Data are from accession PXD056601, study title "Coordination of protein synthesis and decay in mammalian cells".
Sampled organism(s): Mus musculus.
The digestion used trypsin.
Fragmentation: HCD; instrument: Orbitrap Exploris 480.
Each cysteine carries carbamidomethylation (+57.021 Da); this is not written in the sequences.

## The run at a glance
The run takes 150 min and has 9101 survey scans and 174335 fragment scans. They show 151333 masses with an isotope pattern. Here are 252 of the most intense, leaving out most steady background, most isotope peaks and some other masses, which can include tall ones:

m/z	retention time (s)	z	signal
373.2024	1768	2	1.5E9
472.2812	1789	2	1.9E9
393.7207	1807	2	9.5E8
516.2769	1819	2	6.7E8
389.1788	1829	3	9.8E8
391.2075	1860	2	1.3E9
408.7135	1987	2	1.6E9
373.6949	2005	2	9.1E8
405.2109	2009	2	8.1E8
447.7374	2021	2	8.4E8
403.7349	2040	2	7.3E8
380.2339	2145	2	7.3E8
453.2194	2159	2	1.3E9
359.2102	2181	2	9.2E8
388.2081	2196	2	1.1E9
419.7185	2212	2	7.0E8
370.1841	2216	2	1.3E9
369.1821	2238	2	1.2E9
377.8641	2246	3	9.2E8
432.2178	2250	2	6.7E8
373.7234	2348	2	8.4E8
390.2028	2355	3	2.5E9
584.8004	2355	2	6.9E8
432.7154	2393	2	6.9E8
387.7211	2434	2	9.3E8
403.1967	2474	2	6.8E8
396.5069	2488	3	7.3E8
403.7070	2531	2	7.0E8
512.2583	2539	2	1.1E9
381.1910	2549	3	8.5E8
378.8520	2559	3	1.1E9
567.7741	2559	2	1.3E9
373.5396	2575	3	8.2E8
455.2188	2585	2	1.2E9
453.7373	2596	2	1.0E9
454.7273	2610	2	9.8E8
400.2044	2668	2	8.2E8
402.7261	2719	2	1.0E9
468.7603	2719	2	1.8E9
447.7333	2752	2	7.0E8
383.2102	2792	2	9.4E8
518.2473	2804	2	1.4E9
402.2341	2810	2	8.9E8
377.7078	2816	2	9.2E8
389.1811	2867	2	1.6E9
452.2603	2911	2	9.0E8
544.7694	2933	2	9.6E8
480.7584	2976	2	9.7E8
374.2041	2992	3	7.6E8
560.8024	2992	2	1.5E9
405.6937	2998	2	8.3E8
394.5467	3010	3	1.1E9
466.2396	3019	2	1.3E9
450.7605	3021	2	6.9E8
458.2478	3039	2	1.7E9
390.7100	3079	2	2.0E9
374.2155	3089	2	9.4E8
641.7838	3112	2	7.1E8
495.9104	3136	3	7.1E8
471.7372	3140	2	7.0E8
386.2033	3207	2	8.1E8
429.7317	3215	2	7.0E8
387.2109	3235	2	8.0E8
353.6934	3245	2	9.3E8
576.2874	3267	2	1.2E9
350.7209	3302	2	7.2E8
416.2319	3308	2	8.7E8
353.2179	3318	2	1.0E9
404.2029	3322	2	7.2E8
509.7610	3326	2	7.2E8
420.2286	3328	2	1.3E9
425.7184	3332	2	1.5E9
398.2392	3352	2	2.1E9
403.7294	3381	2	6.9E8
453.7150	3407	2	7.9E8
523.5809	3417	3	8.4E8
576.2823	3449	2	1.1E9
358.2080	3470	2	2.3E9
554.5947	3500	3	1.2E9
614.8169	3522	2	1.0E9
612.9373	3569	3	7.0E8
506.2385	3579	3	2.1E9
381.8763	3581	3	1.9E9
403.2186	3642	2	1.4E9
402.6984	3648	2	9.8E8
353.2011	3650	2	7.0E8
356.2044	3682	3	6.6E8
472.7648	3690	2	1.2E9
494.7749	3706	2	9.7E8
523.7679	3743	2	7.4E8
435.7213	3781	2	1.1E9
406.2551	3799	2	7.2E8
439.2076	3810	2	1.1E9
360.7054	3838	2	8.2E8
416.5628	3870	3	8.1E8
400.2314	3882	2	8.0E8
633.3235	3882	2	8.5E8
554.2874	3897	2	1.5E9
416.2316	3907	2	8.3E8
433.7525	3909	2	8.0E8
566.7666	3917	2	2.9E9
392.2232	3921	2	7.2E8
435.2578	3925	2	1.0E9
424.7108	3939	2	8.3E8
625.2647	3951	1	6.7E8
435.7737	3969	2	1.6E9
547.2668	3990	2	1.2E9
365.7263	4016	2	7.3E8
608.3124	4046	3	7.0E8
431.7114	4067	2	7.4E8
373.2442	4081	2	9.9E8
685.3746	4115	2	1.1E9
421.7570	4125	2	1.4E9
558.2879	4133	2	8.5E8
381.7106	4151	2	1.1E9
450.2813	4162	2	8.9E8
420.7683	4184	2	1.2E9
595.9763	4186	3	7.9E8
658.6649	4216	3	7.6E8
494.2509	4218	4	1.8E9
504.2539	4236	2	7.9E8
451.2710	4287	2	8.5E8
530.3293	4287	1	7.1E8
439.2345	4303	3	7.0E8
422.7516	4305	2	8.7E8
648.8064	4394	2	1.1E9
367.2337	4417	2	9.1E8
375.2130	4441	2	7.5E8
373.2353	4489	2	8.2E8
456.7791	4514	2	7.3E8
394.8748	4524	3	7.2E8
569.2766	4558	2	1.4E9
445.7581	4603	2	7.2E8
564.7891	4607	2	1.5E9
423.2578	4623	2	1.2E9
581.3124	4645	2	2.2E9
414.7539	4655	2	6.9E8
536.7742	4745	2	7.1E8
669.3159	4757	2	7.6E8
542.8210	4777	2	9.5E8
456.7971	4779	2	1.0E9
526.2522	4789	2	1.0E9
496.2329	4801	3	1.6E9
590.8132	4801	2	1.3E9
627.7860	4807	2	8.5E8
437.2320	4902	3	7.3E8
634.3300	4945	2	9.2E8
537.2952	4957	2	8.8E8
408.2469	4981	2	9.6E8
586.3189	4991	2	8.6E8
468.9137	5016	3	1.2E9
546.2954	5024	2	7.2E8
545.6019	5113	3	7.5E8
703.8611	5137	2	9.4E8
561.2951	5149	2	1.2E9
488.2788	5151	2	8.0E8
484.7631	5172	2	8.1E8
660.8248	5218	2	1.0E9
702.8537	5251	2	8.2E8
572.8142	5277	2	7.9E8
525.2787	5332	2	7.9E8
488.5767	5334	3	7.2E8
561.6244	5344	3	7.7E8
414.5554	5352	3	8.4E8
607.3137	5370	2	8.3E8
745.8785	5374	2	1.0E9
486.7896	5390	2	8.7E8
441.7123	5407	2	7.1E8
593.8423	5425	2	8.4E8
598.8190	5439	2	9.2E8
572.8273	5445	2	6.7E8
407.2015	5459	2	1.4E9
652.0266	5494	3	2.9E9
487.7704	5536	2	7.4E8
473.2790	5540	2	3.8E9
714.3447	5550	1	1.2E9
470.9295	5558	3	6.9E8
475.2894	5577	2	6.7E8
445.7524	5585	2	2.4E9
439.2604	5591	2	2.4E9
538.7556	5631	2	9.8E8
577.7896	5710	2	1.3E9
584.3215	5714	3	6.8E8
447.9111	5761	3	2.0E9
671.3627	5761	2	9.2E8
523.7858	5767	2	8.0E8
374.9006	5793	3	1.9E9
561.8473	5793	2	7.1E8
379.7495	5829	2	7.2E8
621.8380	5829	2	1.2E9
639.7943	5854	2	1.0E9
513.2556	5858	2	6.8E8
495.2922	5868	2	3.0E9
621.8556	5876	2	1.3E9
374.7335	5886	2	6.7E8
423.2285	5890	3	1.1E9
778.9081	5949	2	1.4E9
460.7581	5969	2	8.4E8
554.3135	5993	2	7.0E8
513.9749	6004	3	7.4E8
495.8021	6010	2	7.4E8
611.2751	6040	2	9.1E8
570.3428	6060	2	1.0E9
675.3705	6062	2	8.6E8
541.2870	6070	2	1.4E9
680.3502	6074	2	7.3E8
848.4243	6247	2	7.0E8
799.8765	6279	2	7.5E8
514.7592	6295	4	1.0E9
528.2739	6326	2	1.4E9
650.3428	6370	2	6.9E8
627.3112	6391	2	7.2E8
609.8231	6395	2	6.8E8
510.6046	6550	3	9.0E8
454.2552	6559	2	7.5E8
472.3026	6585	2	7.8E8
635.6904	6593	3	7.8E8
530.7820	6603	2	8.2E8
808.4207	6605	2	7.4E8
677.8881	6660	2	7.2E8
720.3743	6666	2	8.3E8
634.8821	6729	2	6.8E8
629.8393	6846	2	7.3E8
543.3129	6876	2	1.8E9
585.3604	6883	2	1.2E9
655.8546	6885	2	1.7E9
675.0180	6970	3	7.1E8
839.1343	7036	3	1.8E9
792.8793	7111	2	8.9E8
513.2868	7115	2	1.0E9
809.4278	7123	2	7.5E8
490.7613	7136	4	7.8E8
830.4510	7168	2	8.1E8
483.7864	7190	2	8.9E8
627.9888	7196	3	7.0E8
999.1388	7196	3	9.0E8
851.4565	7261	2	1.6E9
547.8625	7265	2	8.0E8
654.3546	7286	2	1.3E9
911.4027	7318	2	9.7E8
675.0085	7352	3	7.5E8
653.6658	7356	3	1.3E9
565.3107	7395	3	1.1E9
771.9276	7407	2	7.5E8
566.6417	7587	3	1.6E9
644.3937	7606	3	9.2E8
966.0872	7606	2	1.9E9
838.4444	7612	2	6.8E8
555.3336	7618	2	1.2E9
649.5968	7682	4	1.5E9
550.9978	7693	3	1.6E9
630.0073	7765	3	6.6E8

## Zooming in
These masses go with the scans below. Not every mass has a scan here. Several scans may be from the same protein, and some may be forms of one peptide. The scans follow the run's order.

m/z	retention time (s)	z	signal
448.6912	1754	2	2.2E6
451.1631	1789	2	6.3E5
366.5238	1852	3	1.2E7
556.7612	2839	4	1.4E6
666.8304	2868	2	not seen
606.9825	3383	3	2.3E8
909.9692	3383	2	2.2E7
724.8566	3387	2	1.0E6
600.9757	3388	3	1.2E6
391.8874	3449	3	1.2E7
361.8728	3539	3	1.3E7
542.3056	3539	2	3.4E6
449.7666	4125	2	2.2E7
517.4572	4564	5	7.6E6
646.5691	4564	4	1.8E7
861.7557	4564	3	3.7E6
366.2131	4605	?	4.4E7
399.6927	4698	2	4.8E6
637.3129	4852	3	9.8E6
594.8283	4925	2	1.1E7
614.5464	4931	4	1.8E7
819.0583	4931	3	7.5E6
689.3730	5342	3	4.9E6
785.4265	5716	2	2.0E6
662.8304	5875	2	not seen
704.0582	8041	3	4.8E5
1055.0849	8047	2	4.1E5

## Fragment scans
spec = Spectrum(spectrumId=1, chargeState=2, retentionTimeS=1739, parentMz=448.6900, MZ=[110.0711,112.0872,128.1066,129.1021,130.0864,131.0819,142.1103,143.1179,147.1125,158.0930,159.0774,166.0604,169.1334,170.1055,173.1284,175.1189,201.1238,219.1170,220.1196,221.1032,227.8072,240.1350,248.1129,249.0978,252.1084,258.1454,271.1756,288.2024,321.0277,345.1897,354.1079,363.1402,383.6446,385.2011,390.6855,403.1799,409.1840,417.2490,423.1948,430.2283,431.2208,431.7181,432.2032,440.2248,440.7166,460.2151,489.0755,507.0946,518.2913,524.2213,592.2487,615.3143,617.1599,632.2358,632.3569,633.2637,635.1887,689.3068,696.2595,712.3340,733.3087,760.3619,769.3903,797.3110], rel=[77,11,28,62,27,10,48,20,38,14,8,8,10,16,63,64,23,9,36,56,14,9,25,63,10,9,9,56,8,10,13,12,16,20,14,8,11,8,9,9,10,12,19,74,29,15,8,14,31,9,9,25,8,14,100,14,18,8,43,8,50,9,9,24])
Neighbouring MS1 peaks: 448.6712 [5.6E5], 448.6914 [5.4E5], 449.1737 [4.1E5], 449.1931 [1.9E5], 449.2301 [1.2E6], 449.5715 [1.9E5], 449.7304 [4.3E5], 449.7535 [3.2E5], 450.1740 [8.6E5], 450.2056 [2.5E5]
Annotated peaks: 112.0872 is Imm-R-NH3, 158.0930 is y1-NH3, 173.1284 is a2, 175.1189 is y1, 201.1238 is b2, 240.1350 is b3-H2O, 258.1454 is b3, 345.1897 is y3-CH4SO, 409.1840 is y3, 460.2151 is y4-CH4SO, 524.2213 is y4, 696.2595 is y6, 733.3087 is y7-CH4SO, 797.3110 is y7
Candidate sequences:
  VTGDDSM(ox)R, near certain, 99%
Protein: Filamin-A (Flna, Q8BTM8)

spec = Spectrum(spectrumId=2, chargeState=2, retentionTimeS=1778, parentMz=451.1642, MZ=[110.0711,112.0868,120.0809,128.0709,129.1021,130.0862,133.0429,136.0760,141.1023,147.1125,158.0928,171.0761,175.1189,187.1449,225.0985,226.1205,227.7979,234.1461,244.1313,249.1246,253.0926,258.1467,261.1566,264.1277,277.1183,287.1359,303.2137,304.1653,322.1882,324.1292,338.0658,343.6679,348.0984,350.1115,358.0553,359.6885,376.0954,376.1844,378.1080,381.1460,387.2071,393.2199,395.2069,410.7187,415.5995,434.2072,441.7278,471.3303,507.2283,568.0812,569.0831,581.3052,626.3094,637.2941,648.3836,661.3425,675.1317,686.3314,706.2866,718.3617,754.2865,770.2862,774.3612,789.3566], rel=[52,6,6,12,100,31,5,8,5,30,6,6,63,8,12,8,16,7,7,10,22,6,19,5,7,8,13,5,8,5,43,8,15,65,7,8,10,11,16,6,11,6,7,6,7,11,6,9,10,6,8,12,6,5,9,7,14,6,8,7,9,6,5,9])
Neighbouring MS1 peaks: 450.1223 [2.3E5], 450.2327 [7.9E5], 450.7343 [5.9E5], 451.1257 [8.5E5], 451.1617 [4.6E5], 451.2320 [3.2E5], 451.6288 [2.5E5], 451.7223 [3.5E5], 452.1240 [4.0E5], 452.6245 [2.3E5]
Annotated peaks: 129.1021 is y1-H2O, 130.0862 is y1-NH3, 133.0429 is Imm-C(cam), 147.1125 is y1, 171.0761 is b2-CH4SO, 244.1313 is y2-NH3, 261.1566 is y2, 376.1844 is y3, 507.2283 is y4, 754.2865 is y6
Candidate sequences:
  M(ox)SCMDNK, likely, 75%
  MSCM(ox)DNK, long shot, 10%
Protein: Filamin-A (Flna, Q8BTM8)

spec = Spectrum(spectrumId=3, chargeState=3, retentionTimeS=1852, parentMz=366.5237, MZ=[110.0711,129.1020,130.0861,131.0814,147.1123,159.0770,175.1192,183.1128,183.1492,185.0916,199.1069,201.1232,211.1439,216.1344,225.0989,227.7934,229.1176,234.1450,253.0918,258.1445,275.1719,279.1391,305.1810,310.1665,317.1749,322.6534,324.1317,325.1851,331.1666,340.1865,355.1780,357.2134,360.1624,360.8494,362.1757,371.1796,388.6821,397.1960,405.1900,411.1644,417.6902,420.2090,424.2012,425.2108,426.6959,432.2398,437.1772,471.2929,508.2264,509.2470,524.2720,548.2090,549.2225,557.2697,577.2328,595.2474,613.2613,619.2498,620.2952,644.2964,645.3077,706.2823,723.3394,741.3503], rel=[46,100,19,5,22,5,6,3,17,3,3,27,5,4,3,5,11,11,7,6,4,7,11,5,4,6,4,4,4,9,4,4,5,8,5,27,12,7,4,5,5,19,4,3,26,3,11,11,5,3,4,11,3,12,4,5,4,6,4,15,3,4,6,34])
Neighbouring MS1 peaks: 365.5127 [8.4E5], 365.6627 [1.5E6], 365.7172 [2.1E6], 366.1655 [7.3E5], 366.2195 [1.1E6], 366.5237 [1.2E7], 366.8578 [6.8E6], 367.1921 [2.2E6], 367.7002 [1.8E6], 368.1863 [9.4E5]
Annotated peaks: 110.0711 is Imm-H, 129.1020 is y1-H2O, 130.0861 is y1-NH3, 131.0814 is AS-CO internal, 147.1123 is y1, 159.0770 is AS internal, 185.0916 is PS internal, 201.1232 is VE-CO internal, 211.1439 is b2-NH3, 216.1344 is y2-H2O, 225.0989 is SH internal, 229.1176 is VE internal, 234.1450 is y2, 253.0918 is HD internal, 279.1391 is y5^2, 305.1810 is y3, 322.6534 is y6^2, 324.1317 is HDA internal, 331.1666 is b6-NH3^2, 340.1865 is b3-NH3, 357.2134 is b3, 360.8494 is p-NH3^3, 362.1757 is y7-H2O^2, 371.1796 is y7^2, 388.6821 is b7-NH3^2, 397.1960 is b7^2, 411.1644 is SHDA internal, 420.2090 is y4, 424.2012 is b8-NH3^2, 426.6959 is y8-H2O^2, 437.1772 is PSHD internal, 524.2720 is b5-NH3, 557.2697 is y5, 595.2474 is PSHDAS internal, 644.2964 is y6, 723.3394 is y7-H2O, 741.3503 is y7
Candidate sequences:
  KVEPSHDASK, near certain, 99%
Protein: Filamin-A (Flna, Q8BTM8)

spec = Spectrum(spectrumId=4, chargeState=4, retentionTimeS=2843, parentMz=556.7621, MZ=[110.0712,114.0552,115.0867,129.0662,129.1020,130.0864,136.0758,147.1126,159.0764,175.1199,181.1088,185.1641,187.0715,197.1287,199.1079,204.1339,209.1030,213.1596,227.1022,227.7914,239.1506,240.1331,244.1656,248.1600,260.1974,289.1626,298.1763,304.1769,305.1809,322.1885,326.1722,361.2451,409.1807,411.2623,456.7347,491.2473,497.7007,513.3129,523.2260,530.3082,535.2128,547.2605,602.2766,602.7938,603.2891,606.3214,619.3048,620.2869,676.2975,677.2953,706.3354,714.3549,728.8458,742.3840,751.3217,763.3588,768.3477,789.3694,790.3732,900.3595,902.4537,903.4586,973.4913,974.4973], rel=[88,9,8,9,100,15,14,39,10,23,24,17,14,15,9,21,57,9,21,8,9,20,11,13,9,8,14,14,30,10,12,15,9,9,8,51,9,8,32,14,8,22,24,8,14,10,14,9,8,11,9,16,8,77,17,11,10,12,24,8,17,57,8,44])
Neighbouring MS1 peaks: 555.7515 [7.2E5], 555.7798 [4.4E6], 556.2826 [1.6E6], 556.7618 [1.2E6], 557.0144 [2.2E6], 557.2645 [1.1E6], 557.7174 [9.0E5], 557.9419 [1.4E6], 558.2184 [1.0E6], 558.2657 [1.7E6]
Annotated peaks: 110.0712 is Imm-H, 115.0867 is a2, 129.1020 is y1-H2O, 130.0864 is y1-NH3, 147.1126 is y1, 204.1339 is y2, 209.1030 is y4-NH3^2, 305.1809 is y3, 326.1722 is PEV internal, 409.1807 is b4, 491.2473 is y5, 523.2260 is b5, 602.2766 is b6-H2O, 602.7938 is b11^2, 619.3048 is y6, 620.2869 is b6, 706.3354 is y7, 728.8458 is y15-NH3^2, 751.3217 is b7, 763.3588 is y8
Candidate sequences:
  AAEHNPMKPEVAGEGSQGETGK, near certain, 99%
Protein: Speckle targeted PIP5K1A-regulated poly(A) polymerase (Tut1, Q8R3F9)

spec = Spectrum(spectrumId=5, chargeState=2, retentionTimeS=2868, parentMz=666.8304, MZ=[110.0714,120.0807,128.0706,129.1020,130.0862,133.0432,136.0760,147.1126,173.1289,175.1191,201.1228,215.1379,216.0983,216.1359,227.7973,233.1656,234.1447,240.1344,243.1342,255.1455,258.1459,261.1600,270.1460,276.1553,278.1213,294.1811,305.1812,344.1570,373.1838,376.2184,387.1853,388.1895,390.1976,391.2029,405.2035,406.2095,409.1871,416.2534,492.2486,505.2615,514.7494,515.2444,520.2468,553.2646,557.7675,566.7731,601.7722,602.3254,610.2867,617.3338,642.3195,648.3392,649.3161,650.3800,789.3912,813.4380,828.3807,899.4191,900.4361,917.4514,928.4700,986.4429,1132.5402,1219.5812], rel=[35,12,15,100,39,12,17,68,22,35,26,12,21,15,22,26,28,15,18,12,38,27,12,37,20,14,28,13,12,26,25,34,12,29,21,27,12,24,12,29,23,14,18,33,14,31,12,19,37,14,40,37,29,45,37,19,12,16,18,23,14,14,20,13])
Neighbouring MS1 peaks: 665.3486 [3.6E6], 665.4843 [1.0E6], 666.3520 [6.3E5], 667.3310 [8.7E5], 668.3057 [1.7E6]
Annotated peaks: 110.0714 is Imm-H, 120.0807 is Imm-F, 129.1020 is y1-H2O, 130.0862 is y1-NH3, 147.1126 is y1, 173.1289 is a2, 201.1228 is b2, 216.0983 is SQ internal, 216.1359 is y2-H2O, 234.1447 is y2, 270.1460 is b3-H2O, 305.1812 is y3, 344.1570 is SQQ internal, 376.2184 is y4, 505.2615 is y5, 514.7494 is b9^2, 557.7675 is y10-H2O^2, 566.7731 is y10^2, 601.7722 is y11-NH3^2, 610.2867 is y11^2, 642.3195 is y6, 789.3912 is y7, 917.4514 is y8, 1132.5402 is y10, 1219.5812 is y11
Candidate sequences:
  LSSQQFHEAASK, near certain, 99%
Protein: MICOS complex subunit Mic25 (Chchd6, Q91VN4)

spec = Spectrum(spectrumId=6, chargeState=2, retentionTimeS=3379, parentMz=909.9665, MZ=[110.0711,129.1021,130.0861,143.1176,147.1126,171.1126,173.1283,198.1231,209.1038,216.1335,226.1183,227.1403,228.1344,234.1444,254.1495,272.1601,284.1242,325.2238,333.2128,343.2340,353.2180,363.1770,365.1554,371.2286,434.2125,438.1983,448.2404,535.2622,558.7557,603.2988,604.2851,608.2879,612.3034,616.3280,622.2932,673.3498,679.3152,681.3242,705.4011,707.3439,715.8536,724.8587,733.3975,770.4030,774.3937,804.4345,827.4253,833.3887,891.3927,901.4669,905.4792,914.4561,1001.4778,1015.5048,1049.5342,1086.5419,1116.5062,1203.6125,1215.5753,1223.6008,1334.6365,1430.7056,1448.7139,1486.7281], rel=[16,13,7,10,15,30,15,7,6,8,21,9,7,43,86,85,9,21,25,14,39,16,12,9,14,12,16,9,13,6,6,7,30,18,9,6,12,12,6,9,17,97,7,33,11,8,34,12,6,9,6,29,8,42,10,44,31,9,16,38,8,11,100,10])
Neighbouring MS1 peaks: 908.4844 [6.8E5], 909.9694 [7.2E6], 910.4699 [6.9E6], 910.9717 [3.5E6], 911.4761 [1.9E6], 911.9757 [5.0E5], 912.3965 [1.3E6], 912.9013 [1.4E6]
Annotated peaks: 110.0711 is Imm-H, 129.1021 is y1-H2O, 130.0861 is y1-NH3, 143.1176 is a2, 147.1126 is y1, 171.1126 is b2, 198.1231 is PQ-CO internal, 209.1038 is HA internal, 216.1335 is y2-H2O, 226.1183 is PQ internal, 234.1444 is y2, 254.1495 is b3-H2O, 272.1601 is b3, 284.1242 is PAD internal, 333.2128 is y3, 343.2340 is a4, 353.2180 is b4-H2O, 363.1770 is PQH internal, 371.2286 is b4, 434.2125 is PQHA internal, 438.1983 is PGPAD internal, 448.2404 is y4, 535.2622 is y12-NH3^2, 603.2988 is y13-H2O^2, 612.3034 is y13^2, 616.3280 is y6, 622.2932 is PQHATS internal, 673.3498 is y7, 705.4011 is a7, 715.8536 is y15-H2O^2, 724.8587 is y15^2, 733.3975 is b7, 770.4030 is y8, 774.3937 is y16^2, 804.4345 is b8, 827.4253 is y9, 905.4792 is b9, 914.4561 is y10, 1015.5048 is y11, 1049.5342 is b11, 1086.5419 is y12, 1203.6125 is b13, 1223.6008 is y13, 1334.6365 is y14-NH3, 1430.7056 is y15-H2O, 1448.7139 is y15, 1486.7281 is b16
Candidate sequences:
  VATVPQHATSGPGPADVSK, near certain, 99%
Protein: Filamin-A (Flna, Q8BTM8)

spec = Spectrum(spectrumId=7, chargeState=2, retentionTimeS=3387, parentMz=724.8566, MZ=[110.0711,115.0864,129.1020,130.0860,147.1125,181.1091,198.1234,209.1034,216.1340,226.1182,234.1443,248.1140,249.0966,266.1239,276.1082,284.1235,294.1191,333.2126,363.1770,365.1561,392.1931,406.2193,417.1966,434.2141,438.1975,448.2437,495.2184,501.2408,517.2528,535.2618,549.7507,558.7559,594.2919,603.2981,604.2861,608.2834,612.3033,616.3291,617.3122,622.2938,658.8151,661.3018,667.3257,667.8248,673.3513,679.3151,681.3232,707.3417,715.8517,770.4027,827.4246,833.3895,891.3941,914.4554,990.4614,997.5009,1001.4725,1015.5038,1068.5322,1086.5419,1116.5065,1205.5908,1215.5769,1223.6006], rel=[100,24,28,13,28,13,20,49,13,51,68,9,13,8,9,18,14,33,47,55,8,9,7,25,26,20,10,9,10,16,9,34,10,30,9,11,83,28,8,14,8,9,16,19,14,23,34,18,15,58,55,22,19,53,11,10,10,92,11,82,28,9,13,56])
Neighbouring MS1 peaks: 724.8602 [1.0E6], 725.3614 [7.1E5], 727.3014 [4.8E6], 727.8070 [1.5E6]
Compared with scan 6, this peptide measures about 370.22 Da lighter. The peaks in common include scan 6's y7, y8, y9, y10, y11, y12, y13 and y13^2. Moved by the same mass: that scan's b7 to 363.1770 (b3 here), b8 to 434.2141 (b4 here), b9 to 535.2618 (b5 here), b11 to 679.3151 (b7 here), b13 to 833.3895 (b9 here).
Annotated peaks: 110.0711 is Imm-H, 129.1020 is y1-H2O, 130.0860 is y1-NH3, 147.1125 is y1, 181.1091 is HA-CO internal, 198.1234 is a2, 209.1034 is HA internal, 216.1340 is y2-H2O, 226.1182 is b2, 234.1443 is y2, 266.1239 is QH internal, 284.1235 is PAD internal, 333.2126 is y3, 363.1770 is b3, 406.2193 is a4, 417.1966 is b9^2, 434.2141 is b4, 438.1975 is PGPAD internal, 448.2437 is y4, 501.2408 is b11^2, 517.2528 is b5-H2O, 535.2618 is b5, 549.7507 is b12-H2O^2, 558.7559 is b12^2, 603.2981 is y13-H2O^2, 604.2861 is b6-H2O, 612.3033 is y13^2, 616.3291 is y6, 622.2938 is b6, 661.3018 is b7-H2O, 667.3257 is y14-H2O^2, 667.8248 is y14-NH3^2, 673.3513 is y7, 679.3151 is b7, 715.8517 is p-H2O^2, 770.4027 is y8, 827.4246 is y9, 833.3895 is b9, 914.4554 is y10, 997.5009 is y11-H2O, 1001.4725 is b11, 1015.5038 is y11, 1068.5322 is y12-H2O, 1086.5419 is y12, 1116.5065 is b12, 1205.5908 is y13-H2O, 1215.5769 is b13, 1223.6006 is y13
Candidate sequences:
  PQHATSGPGPADVSK, near certain, 99%
Protein: Filamin-A (Flna, Q8BTM8)

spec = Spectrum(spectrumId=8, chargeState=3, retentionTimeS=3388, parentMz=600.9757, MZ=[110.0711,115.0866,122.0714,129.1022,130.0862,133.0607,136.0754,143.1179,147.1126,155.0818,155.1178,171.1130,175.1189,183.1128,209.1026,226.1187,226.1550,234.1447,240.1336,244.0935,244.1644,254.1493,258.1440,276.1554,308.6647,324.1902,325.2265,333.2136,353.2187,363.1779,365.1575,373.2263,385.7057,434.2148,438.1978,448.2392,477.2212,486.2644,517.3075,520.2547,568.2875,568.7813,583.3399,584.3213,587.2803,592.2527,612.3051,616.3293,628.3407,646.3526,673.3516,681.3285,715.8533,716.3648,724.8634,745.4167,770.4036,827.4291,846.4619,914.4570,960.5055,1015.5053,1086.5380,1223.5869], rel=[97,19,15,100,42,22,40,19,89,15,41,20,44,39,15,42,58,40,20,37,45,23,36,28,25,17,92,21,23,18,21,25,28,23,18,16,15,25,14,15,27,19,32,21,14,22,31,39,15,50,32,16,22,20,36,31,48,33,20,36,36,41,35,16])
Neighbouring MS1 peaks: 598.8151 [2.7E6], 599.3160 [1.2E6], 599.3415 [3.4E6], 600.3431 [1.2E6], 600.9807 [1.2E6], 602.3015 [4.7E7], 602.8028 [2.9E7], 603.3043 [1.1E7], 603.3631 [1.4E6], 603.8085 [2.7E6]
Against scan 6, this peptide measures about 18.01 Da lighter. Shared peaks include scan 6's y7, y8, y9, y10, y11, y12, y13^2 and y15^2. Shifted by that mass: scan 6's b3 to 254.1493, b4 to 353.2187.
Annotated peaks: 110.0711 is Imm-H, 129.1022 is y1-H2O, 130.0862 is y1-NH3, 143.1179 is a2, 147.1126 is y1, 155.0818 is AT(-h2o) internal, 155.1178 is T(-h2o)V-CO internal, 171.1130 is b2, 183.1128 is T(-h2o)V internal, 209.1026 is HA internal, 226.1187 is PQ internal, 226.1550 is a3, 234.1447 is y2, 254.1493 is b3, 308.6647 is y6^2, 333.2136 is y3, 353.2187 is b4, 363.1779 is PQH internal, 385.7057 is y8^2, 434.2148 is PQHA internal, 438.1978 is PGPAD internal, 448.2392 is y4, 612.3051 is y13^2, 616.3293 is y6, 673.3516 is y7, 715.8533 is y15-H2O^2, 724.8634 is y15^2, 770.4036 is y8, 827.4291 is y9, 914.4570 is y10, 1015.5053 is y11, 1086.5380 is y12
Candidate sequences:
  VAT(-h2o)VPQHATSGPGPADVSK, very likely, 85%
Protein: Filamin-A (Flna, Q8BTM8)

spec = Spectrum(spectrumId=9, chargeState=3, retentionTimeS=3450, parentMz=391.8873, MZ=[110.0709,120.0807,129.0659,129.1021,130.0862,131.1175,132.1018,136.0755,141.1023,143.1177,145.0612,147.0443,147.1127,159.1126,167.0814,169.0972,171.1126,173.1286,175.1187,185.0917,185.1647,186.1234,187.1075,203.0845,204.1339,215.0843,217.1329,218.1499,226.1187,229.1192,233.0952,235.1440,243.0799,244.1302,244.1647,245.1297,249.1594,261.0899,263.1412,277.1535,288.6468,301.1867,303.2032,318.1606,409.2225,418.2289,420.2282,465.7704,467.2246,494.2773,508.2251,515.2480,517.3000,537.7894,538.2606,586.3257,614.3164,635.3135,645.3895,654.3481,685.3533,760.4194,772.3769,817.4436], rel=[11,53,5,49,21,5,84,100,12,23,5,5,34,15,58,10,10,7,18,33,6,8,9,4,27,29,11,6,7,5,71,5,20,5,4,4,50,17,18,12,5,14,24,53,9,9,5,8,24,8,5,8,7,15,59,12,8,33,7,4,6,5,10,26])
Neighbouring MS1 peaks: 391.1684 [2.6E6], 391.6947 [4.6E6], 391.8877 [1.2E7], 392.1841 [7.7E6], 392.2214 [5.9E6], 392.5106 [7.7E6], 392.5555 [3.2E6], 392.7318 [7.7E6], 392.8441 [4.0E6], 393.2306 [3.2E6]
Annotated peaks: 129.1021 is y1-H2O, 130.0862 is y1-NH3, 147.1127 is y1, 159.1126 is a2, 169.0972 is b2-H2O, 186.1234 is y2-H2O, 187.1075 is b2, 204.1339 is y2, 226.1187 is b3-H2O, 244.1302 is b3, 303.2032 is y3, 409.2225 is y8^2, 418.2289 is y4, 465.7704 is y9^2, 494.2773 is y10^2, 517.3000 is y5, 537.7894 is y11^2, 645.3895 is y6, 760.4194 is y7, 817.4436 is y8
Candidate sequences:
  VSGLGDKVDVGK, near certain, 99%
Protein: Filamin-A (Flna, Q8BTM8)

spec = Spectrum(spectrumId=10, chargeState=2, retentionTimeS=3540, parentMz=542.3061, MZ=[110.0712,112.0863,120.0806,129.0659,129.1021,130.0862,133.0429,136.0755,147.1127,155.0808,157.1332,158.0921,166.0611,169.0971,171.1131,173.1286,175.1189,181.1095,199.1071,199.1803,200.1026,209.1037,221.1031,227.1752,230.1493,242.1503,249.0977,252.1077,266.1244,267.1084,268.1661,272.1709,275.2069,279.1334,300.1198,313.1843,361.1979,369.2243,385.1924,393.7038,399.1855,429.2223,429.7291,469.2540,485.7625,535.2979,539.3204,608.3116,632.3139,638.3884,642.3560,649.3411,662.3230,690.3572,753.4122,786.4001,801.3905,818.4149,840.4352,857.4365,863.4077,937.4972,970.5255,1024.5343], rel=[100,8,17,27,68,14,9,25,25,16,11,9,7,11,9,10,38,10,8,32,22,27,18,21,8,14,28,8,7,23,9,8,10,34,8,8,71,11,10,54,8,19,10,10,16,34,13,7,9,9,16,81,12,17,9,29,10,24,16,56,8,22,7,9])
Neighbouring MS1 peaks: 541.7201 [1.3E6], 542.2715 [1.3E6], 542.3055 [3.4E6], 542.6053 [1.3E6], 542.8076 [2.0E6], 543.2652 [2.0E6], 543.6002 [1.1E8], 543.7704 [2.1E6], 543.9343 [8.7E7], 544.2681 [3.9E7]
Annotated peaks: 110.0712 is Imm-H, 112.0863 is Imm-R-NH3, 120.0806 is Imm-F, 158.0921 is y1-NH3, 175.1189 is y1, 181.1095 is AH-CO internal, 199.1803 is a2, 209.1037 is AH internal, 227.1752 is b2, 252.1077 is HN internal, 385.1924 is y7-NH3^2, 393.7038 is y7^2, 429.2223 is y8^2, 485.7625 is y9^2, 535.2979 is y5, 632.3139 is y6-NH3, 649.3411 is y6, 786.4001 is y7, 857.4365 is y8, 970.5255 is y9
Candidate sequences:
  ILAHNGFVGR, near certain, 99%
Protein: Insulin-like growth factor 2 mRNA-binding protein 2 (Igf2bp2, Q5SF07)
Apparently also in the isolation window: AGALQCSPSDVYTKK/3 at m/z 542.27, with 129.0659 is b2, 147.1127 is y1, 200.1026 is b3, 275.2069 is y2, 313.1843 is b4, 539.3204 is y4, 638.3884 is y5, 753.4122 is y6, 937.4972 is y8, 1024.5343 is y9

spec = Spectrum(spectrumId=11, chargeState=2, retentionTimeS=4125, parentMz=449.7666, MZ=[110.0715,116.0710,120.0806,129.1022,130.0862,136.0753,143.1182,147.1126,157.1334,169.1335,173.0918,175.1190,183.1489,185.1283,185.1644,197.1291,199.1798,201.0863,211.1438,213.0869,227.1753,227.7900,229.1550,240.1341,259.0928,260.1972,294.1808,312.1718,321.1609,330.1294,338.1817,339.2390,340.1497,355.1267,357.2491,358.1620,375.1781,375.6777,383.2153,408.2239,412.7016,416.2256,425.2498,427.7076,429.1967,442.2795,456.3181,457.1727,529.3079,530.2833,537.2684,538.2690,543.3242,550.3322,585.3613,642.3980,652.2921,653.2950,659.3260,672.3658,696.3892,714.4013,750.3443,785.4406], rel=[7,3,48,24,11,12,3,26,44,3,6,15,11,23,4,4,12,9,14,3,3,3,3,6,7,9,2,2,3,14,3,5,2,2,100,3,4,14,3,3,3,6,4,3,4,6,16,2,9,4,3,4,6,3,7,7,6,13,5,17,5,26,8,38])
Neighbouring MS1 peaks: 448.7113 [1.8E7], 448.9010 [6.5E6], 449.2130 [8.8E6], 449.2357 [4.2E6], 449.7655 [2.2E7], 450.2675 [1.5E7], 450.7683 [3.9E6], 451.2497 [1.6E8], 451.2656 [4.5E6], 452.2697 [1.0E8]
Annotated peaks: 129.1022 is y1-H2O, 130.0862 is y1-NH3, 147.1126 is y1, 157.1334 is a2, 169.1335 is VP-CO internal, 173.0918 is AE-CO internal, 183.1489 is PL-CO internal, 185.1283 is b2, 197.1291 is VP internal, 201.0863 is AE internal, 211.1438 is PL internal, 259.0928 is EE internal, 260.1972 is y2, 330.1294 is AEE internal, 339.2390 is y3-H2O, 340.1497 is EEV-H2O internal, 357.2491 is y3, 358.1620 is EEV internal, 429.1967 is AEEV internal, 456.3181 is y4, 585.3613 is y5, 696.3892 is y6-H2O, 714.4013 is y6, 785.4406 is y7
Candidate sequences:
  LAEEVPLK, near certain, 99%
Protein: Insulin-like growth factor 2 mRNA-binding protein 2 (Igf2bp2, Q5SF07)

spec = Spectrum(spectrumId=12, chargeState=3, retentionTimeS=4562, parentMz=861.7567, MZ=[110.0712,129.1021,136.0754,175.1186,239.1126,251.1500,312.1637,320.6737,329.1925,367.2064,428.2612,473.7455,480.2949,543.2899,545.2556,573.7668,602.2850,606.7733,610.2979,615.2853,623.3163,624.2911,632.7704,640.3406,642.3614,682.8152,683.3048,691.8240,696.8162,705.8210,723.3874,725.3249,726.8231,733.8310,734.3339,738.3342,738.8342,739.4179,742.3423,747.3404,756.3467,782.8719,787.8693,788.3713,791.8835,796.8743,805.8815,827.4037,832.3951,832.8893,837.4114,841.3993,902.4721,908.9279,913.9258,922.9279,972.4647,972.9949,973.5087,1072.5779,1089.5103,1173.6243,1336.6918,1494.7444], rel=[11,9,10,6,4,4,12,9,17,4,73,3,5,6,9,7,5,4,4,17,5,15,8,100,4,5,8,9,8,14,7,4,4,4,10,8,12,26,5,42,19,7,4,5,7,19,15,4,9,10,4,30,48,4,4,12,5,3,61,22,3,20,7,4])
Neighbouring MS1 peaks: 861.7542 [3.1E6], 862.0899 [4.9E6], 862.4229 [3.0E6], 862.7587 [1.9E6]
Annotated peaks: 110.0712 is Imm-H, 136.0754 is Imm-Y, 175.1186 is y1, 239.1126 is TH internal, 251.1500 is HI internal, 312.1637 is y3-NH3, 320.6737 is y6^2, 329.1925 is y3, 367.2064 is b3, 428.2612 is y4, 480.2949 is b4, 543.2899 is y5, 545.2556 is b9^2, 573.7668 is b10^2, 615.2853 is b11-H2O^2, 623.3163 is y6-NH3, 624.2911 is b11^2, 640.3406 is y6, 696.8162 is b12-H2O^2, 705.8210 is b12^2, 747.3404 is b13-H2O^2, 756.3467 is b13^2, 796.8743 is b14-H2O^2, 805.8815 is b14^2, 832.3951 is b15-H2O^2, 832.8893 is b15-NH3^2, 841.3993 is b15^2, 902.4721 is y8, 913.9258 is b16-H2O^2, 922.9279 is b16^2, 972.4647 is b17^2, 973.5087 is y9, 1072.5779 is y10, 1089.5103 is b9, 1173.6243 is y11, 1336.6918 is y12, 1494.7444 is y14
Candidate sequences:
  KTHIQDNHDGTYTVAYVPDVPGR, near certain, 99%
Protein: Filamin-A (Flna, Q8BTM8)

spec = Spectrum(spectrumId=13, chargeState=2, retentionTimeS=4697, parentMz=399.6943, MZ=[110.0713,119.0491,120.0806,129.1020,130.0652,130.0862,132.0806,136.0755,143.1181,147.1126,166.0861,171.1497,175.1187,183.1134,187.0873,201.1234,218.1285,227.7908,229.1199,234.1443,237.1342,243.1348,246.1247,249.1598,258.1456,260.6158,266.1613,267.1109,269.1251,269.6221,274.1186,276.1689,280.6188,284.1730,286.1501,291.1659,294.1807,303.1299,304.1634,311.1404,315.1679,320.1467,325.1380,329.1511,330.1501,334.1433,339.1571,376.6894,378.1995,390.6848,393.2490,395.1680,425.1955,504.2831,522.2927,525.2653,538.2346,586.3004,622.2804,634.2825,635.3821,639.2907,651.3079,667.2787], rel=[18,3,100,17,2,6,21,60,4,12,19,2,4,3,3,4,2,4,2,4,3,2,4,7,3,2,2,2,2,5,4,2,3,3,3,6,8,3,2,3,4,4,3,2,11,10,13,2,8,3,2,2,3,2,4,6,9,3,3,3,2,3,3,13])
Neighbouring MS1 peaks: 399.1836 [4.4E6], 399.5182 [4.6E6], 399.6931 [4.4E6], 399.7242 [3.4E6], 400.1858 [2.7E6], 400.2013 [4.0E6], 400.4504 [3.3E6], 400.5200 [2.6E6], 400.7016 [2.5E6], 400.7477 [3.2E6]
Annotated peaks: 120.0806 is Imm-F, 129.1020 is y1-H2O, 130.0862 is y1-NH3, 147.1126 is y1, 234.1443 is y2, 246.1247 is a2, 274.1186 is b2, 291.1659 is y3, 378.1995 is y4, 390.6848 is p-H2O^2, 525.2653 is y5
Candidate sequences:
  CLFSGSK, near certain, 98%
Protein: Vacuolar protein sorting-associated protein 8 homolog (Vps8, Q0P5W1)

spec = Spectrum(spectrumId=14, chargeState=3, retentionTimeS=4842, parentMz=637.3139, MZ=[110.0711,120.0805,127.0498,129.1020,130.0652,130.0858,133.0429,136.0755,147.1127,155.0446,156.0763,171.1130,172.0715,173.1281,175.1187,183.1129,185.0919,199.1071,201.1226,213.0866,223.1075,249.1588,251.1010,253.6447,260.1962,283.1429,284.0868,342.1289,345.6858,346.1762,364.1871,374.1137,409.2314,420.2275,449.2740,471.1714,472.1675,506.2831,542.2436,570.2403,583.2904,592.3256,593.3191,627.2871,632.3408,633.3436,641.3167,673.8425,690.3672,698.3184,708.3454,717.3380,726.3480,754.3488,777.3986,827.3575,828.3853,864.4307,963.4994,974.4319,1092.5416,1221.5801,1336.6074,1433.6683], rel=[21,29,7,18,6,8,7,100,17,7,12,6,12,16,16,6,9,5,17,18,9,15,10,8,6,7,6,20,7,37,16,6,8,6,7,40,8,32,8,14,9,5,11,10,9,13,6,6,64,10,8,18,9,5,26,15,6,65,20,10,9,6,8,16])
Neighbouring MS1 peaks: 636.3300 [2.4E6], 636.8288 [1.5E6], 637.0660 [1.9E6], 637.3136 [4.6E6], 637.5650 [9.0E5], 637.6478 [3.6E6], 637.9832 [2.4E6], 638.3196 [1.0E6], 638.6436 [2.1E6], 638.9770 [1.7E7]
Annotated peaks: 110.0711 is Imm-H, 136.0755 is Imm-Y, 173.1281 is a2, 175.1187 is y1, 183.1129 is b2-H2O, 185.0919 is SP internal, 201.1226 is b2, 213.0866 is PD internal, 223.1075 is SY-CO internal, 251.1010 is SY internal, 253.6447 is y4^2, 342.1289 is PDE internal, 345.6858 is y6^2, 346.1762 is b3-H2O, 364.1871 is b3, 409.2314 is y3, 471.1714 is PDEE internal, 506.2831 is y4, 570.2403 is PDEEV internal, 593.3191 is y5, 690.3672 is y6, 717.3380 is y13^2, 777.3986 is y7, 864.4307 is y8, 963.4994 is y9, 1092.5416 is y10, 1221.5801 is y11, 1336.6074 is y12, 1433.6683 is y13
Candidate sequences:
  ISYIPDEEVSSPSPPHR, near certain, 99%
Protein: Insulin-like growth factor 2 mRNA-binding protein 2 (Igf2bp2, Q5SF07)
Apparently also in the isolation window: GNEFEDYCLK/2 at m/z 637.77, with 147.1127 is y1, 172.0715 is b2, 260.1962 is y2, 420.2275 is y3, 583.2904 is y4, 698.3184 is y5, 827.3575 is y6, 974.4319 is y7

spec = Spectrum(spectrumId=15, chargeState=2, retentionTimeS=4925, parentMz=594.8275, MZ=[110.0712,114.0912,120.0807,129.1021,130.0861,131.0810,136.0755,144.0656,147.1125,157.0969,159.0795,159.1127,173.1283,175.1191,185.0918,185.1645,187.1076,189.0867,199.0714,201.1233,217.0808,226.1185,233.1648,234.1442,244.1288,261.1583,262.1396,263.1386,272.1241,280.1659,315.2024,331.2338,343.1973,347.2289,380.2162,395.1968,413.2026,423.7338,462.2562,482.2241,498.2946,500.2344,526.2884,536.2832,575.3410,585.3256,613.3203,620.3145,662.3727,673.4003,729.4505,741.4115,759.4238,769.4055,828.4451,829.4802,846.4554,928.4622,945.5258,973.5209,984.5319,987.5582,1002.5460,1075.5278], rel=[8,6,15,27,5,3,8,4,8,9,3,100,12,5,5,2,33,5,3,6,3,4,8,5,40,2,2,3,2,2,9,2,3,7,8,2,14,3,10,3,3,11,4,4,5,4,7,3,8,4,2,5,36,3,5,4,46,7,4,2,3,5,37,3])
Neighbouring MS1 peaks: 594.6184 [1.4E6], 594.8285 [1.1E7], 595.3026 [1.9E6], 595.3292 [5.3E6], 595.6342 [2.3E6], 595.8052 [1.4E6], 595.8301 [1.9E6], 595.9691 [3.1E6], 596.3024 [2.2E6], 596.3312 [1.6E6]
Annotated peaks: 129.1021 is y1-H2O, 130.0861 is y1-NH3, 147.1125 is y1, 157.0969 is VG internal, 159.1127 is a2, 173.1283 is SL-CO internal, 185.0918 is SP internal, 187.1076 is b2, 201.1233 is SL internal, 226.1185 is b3-H2O, 234.1442 is y2, 244.1288 is b3, 272.1241 is SPS internal, 315.2024 is a4, 343.1973 is b4, 347.2289 is y3, 380.2162 is y7^2, 413.2026 is PSLD internal, 423.7338 is y8^2, 462.2562 is y4, 526.2884 is PSLDL internal, 575.3410 is y5, 613.3203 is PSLDLS internal, 662.3727 is y6, 741.4115 is y7-H2O, 759.4238 is y7, 828.4451 is y8-H2O, 846.4554 is y8, 945.5258 is y9, 984.5319 is y10-H2O, 1002.5460 is y10
Candidate sequences:
  SVGVSPSLDLSK, near certain, 99%
Protein: Filamin-A (Flna, Q8BTM8)

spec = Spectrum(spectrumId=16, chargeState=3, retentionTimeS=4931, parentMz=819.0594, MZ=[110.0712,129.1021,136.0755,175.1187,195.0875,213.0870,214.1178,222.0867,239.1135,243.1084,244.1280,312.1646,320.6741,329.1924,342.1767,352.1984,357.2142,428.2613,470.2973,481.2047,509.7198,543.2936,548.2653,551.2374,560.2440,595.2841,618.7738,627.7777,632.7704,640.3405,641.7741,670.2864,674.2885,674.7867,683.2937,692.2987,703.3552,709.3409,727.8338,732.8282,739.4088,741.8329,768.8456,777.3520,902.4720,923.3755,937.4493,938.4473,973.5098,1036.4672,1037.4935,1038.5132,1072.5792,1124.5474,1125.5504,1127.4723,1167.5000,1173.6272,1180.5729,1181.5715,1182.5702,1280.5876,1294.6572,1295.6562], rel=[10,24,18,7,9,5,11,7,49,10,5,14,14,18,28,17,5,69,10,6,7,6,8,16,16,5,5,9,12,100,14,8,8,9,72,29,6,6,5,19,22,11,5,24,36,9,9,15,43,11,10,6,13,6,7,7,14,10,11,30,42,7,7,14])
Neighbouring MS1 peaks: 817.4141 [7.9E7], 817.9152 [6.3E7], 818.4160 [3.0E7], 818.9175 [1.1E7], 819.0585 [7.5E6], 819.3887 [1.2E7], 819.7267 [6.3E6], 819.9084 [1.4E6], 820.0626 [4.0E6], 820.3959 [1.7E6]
Against scan 12, this peptide measures about 128.09 Da lighter. Recurring here: scan 12's y4, y5, y6, y6^2, y8, y9, y10 and y11. Shifted by that mass, divided by the ion's charge: that scan's b3 to 239.1135 (b2 here), b4 to 352.1984 (b3 here), b9^2 to 481.2047 (b8^2 here), b10^2 to 509.7198 (b9^2 here), b11^2 to 560.2440 (b10^2 here).
Annotated peaks: 110.0712 is Imm-H, 136.0755 is Imm-Y, 175.1187 is y1, 213.0870 is PD internal, 239.1135 is b2, 312.1646 is y3-NH3, 320.6741 is y6^2, 329.1924 is y3, 352.1984 is b3, 428.2613 is y4, 481.2047 is b8^2, 509.7198 is b9^2, 543.2936 is y5, 551.2374 is b10-H2O^2, 560.2440 is b10^2, 595.2841 is b5, 632.7704 is b11-H2O^2, 640.3405 is y6, 641.7741 is b11^2, 683.2937 is b12-H2O^2, 692.2987 is b12^2, 732.8282 is b13-H2O^2, 739.4088 is y7, 741.8329 is b13^2, 768.8456 is b14-NH3^2, 777.3520 is b14^2, 902.4720 is y8, 973.5098 is y9, 1072.5792 is y10, 1173.6272 is y11
Candidate sequences:
  THIQDNHDGTYTVAYVPDVPGR, near certain, 99%
Protein: Filamin-A (Flna, Q8BTM8)

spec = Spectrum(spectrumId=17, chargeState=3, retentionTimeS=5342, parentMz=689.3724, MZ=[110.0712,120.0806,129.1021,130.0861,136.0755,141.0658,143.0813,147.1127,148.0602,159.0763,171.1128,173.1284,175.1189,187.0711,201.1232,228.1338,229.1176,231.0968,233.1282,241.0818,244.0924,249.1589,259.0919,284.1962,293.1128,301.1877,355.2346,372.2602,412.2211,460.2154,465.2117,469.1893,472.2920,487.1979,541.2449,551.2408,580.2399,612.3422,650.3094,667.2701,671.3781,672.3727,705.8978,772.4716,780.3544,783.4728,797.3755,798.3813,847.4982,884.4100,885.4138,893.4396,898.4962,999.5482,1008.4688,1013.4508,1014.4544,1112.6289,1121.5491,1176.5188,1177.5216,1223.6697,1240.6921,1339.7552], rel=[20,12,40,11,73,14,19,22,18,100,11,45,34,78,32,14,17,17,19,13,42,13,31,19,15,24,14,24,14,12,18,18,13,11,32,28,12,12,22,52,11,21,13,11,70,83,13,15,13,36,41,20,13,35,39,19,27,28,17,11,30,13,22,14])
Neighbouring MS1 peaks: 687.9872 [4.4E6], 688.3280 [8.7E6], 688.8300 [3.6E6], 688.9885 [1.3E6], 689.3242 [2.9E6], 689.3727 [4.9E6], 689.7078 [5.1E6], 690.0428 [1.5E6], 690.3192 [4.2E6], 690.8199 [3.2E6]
Annotated peaks: 129.1021 is y1-H2O, 130.0861 is y1-NH3, 147.1127 is y1, 159.0763 is a2, 187.0711 is b2, 244.0924 is b3, 284.1962 is GLL internal, 355.2346 is y3-NH3, 372.2602 is y3, 412.2211 is PEGK internal, 705.8978 is y13^2, 783.4728 is y7, 847.4982 is y16^2, 898.4962 is y8, 999.5482 is y9, 1112.6289 is y10, 1223.6697 is y11-NH3, 1240.6921 is y11, 1339.7552 is y12
Candidate sequences:
  DAGEGLLAVQITDPEGKPKK, near certain, 99%
Protein: Filamin-A (Flna, Q8BTM8)
Apparently also in the isolation window: EEIDILSDACSK/2 at m/z 690.32, with 259.0919 is b2, 465.2117 is y4, 580.2399 is y5, 667.2701 is y6, 780.3544 is y7, 893.4396 is y8, 1008.4688 is y9, 1121.5491 is y10

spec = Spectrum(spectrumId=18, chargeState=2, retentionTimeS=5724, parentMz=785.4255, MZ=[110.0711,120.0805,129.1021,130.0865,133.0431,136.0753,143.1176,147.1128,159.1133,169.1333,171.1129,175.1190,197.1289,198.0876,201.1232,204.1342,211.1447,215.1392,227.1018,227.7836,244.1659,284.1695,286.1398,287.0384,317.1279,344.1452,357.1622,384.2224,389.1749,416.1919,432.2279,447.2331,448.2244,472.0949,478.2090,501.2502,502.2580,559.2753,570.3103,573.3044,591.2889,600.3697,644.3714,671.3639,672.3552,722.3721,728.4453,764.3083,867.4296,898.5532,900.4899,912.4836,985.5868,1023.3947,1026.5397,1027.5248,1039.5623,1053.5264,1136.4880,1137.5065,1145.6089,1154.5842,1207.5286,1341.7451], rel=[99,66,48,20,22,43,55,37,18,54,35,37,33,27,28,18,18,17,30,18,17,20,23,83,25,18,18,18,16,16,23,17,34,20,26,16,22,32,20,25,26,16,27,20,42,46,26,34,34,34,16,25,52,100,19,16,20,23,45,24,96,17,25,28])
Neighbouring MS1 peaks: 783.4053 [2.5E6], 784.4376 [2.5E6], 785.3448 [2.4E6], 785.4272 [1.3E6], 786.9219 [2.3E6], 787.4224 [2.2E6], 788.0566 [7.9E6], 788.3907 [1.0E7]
Annotated peaks: 133.0431 is Imm-C(cam), 175.1190 is y1, 201.1232 is a2, 573.3044 is y10^2, 671.3639 is y12^2, 728.4453 is y6, 898.5532 is y8, 985.5868 is y9, 1145.6089 is y10, 1341.7451 is y12
Candidate sequences:
  VEPVCSGLQAQILR, very likely, 90%
Protein: MICOS complex subunit Mic25 (Chchd6, Q91VN4)

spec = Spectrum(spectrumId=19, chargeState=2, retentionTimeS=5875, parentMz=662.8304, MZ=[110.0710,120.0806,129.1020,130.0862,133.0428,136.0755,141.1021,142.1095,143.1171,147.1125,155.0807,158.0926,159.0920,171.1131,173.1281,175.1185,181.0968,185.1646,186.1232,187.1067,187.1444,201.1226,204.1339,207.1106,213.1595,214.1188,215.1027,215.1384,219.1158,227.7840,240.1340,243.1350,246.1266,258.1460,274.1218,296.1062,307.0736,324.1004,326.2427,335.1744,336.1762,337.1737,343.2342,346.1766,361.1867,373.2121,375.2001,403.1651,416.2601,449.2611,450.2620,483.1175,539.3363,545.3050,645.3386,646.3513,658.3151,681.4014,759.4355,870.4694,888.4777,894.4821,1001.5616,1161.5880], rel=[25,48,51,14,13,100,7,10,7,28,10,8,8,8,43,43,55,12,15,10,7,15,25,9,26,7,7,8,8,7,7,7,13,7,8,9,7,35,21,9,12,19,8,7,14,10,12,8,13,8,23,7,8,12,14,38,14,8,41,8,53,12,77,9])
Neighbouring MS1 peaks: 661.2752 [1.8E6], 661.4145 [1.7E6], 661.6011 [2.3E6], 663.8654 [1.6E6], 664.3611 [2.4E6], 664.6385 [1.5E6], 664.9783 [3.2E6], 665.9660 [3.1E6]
Annotated peaks: 133.0428 is Imm-C(cam), 136.0755 is Imm-Y, 158.0926 is y1-NH3, 175.1185 is y1, 296.1062 is a2, 324.1004 is b2, 403.1651 is CLE internal, 416.2601 is y4, 545.3050 is y5, 646.3513 is y6, 759.4355 is y7, 870.4694 is y8-H2O, 888.4777 is y8, 1001.5616 is y9, 1161.5880 is y10
Candidate sequences:
  YCLELTEAGLR, near certain, 99%
Protein: GSK3B-interacting protein (Gskip, Q8BGR8)

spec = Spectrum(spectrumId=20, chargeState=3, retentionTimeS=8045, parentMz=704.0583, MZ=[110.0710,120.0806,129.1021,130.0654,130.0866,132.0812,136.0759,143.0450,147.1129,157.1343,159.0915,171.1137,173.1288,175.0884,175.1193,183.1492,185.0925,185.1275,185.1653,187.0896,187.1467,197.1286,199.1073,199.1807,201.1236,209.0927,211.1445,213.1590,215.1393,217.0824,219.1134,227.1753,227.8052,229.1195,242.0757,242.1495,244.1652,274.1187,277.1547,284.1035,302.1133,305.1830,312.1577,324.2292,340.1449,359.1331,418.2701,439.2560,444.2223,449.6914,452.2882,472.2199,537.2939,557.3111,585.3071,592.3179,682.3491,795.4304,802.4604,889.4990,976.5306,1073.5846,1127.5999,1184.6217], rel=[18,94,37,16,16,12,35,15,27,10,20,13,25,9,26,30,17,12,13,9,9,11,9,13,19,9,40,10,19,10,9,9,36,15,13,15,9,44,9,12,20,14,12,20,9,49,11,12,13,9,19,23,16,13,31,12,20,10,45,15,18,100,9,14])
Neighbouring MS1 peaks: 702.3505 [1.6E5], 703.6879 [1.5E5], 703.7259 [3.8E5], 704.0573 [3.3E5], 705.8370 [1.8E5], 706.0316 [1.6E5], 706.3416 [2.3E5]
Annotated peaks: 129.1021 is y1-H2O, 130.0866 is y1-NH3, 147.1129 is y1, 159.0915 is Imm-W, 171.1137 is GL internal, 183.1492 is LP-CO internal, 185.0925 is PS internal, 199.1807 is LL-CO internal, 201.1236 is y2-NH3, 211.1445 is LP internal, 227.1753 is LL internal, 242.1495 is LQ internal, 274.1187 is a2, 284.1035 is b2-H2O, 302.1133 is b2, 305.1830 is y3, 324.2292 is LLP internal, 359.1331 is b3, 418.2701 is y4, 444.2223 is a4, 452.2882 is PLLQ internal, 472.2199 is b4, 537.2939 is y11^2, 557.3111 is a5, 585.3071 is b5, 592.3179 is y12-H2O^2, 682.3491 is b6, 795.4304 is b7, 802.4604 is y8, 889.4990 is y9, 976.5306 is y10, 1073.5846 is y11, 1184.6217 is y12-NH3
Candidate sequences:
  DWGLLPLLQPSSPSSLLSAK with an M+1 precursor, near certain, 99%
Protein: Speckle targeted PIP5K1A-regulated poly(A) polymerase (Tut1, Q8R3F9)

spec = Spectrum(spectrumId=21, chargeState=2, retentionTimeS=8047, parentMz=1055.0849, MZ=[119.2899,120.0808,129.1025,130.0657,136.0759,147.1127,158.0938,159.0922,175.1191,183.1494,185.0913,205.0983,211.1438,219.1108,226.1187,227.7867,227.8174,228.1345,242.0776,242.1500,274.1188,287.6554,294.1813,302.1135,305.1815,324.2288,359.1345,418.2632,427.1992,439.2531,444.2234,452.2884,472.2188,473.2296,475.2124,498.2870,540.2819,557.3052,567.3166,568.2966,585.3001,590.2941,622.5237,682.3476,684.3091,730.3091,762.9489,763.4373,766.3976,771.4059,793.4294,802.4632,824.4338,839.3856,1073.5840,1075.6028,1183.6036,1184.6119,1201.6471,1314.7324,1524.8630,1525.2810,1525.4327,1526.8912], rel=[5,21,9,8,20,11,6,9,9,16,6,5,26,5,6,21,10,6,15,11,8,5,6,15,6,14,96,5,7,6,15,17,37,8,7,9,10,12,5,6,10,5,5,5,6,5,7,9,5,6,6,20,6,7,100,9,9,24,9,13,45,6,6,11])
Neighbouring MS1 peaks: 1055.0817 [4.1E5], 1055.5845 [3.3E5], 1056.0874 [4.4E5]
Annotated peaks: 129.1025 is y1-H2O, 147.1127 is y1, 159.0922 is Imm-W, 183.1494 is LP-CO internal, 185.0913 is PS internal, 211.1438 is LP internal, 226.1187 is QP internal, 242.1500 is LQ internal, 274.1188 is a2, 302.1135 is b2, 305.1815 is y3, 324.2288 is LLP internal, 359.1345 is b3, 418.2632 is y4, 444.2234 is a4, 452.2884 is PLLQ internal, 472.2188 is b4, 557.3052 is a5, 585.3001 is b5, 682.3476 is b6, 802.4632 is y8, 1073.5840 is y11, 1184.6119 is y12-NH3, 1201.6471 is y12, 1314.7324 is y13, 1524.8630 is y15
Candidate sequences:
  DWGLLPLLQPSSPSSLLSAK, near certain, 99%
Protein: Speckle targeted PIP5K1A-regulated poly(A) polymerase (Tut1, Q8R3F9)

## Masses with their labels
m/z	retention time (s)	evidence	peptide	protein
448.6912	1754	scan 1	VTGDDSM(ox)R	Flna
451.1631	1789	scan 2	M(ox)SCMDNK (site uncertain)	Flna
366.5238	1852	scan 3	KVEPSHDASK	Flna
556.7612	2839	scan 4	AAEHNPMKPEVAGEGSQGETGK	Tut1
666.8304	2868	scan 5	LSSQQFHEAASK	Chchd6
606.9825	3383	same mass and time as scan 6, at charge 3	VATVPQHATSGPGPADVSK	Flna
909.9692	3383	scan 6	VATVPQHATSGPGPADVSK	Flna
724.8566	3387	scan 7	PQHATSGPGPADVSK	Flna
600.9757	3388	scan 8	VAT(-h2o)VPQHATSGPGPADVSK	Flna
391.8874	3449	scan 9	VSGLGDKVDVGK	Flna
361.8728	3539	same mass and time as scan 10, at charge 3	ILAHNGFVGR	Igf2bp2
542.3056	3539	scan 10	ILAHNGFVGR	Igf2bp2
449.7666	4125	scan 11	LAEEVPLK	Igf2bp2
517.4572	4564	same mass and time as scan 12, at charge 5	KTHIQDNHDGTYTVAYVPDVPGR	Flna
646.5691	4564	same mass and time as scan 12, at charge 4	KTHIQDNHDGTYTVAYVPDVPGR	Flna
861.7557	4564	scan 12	KTHIQDNHDGTYTVAYVPDVPGR	Flna
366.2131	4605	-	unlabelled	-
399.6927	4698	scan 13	CLFSGSK	Vps8
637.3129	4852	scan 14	ISYIPDEEVSSPSPPHR	Igf2bp2
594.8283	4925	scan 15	SVGVSPSLDLSK	Flna
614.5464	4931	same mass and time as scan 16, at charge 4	THIQDNHDGTYTVAYVPDVPGR	Flna
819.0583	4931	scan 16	THIQDNHDGTYTVAYVPDVPGR	Flna
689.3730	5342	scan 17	DAGEGLLAVQITDPEGKPKK	Flna
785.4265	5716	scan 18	VEPVCSGLQAQILR	Chchd6
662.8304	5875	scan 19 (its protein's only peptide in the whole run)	YCLELTEAGLR	Gskip (rests on one peptide)
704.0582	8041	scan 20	DWGLLPLLQPSSPSSLLSAK with an M+1 precursor	Tut1
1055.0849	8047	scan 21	DWGLLPLLQPSSPSSLLSAK	Tut1

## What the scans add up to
- Scans 1, 2, 3, 6, 7, 8, 9, 12, 15, 16 and 17: 10 peptides of Filamin-A (Flna, Q8BTM8). These scans cover residues 865-874, 962-973, 976-987, 1400-1406, 1574-1615, 1952-1959 and 2541-2559 of its 2647 residues.
- Scans 4, 20 and 21: 2 peptides of Speckle targeted PIP5K1A-regulated poly(A) polymerase (Tut1, Q8R3F9). These scans cover residues 591-610 and 729-750 of its 869 residues.
- Scans 5 and 18: 2 peptides of MICOS complex subunit Mic25 (Chchd6, Q91VN4). These scans cover residues 210-221 and 231-244 of its 273 residues.
- Scans 10, 11 and 14: 3 peptides of Insulin-like growth factor 2 mRNA-binding protein 2 (Igf2bp2, Q5SF07). These scans cover residues 152-168 and 264-281 of its 592 residues.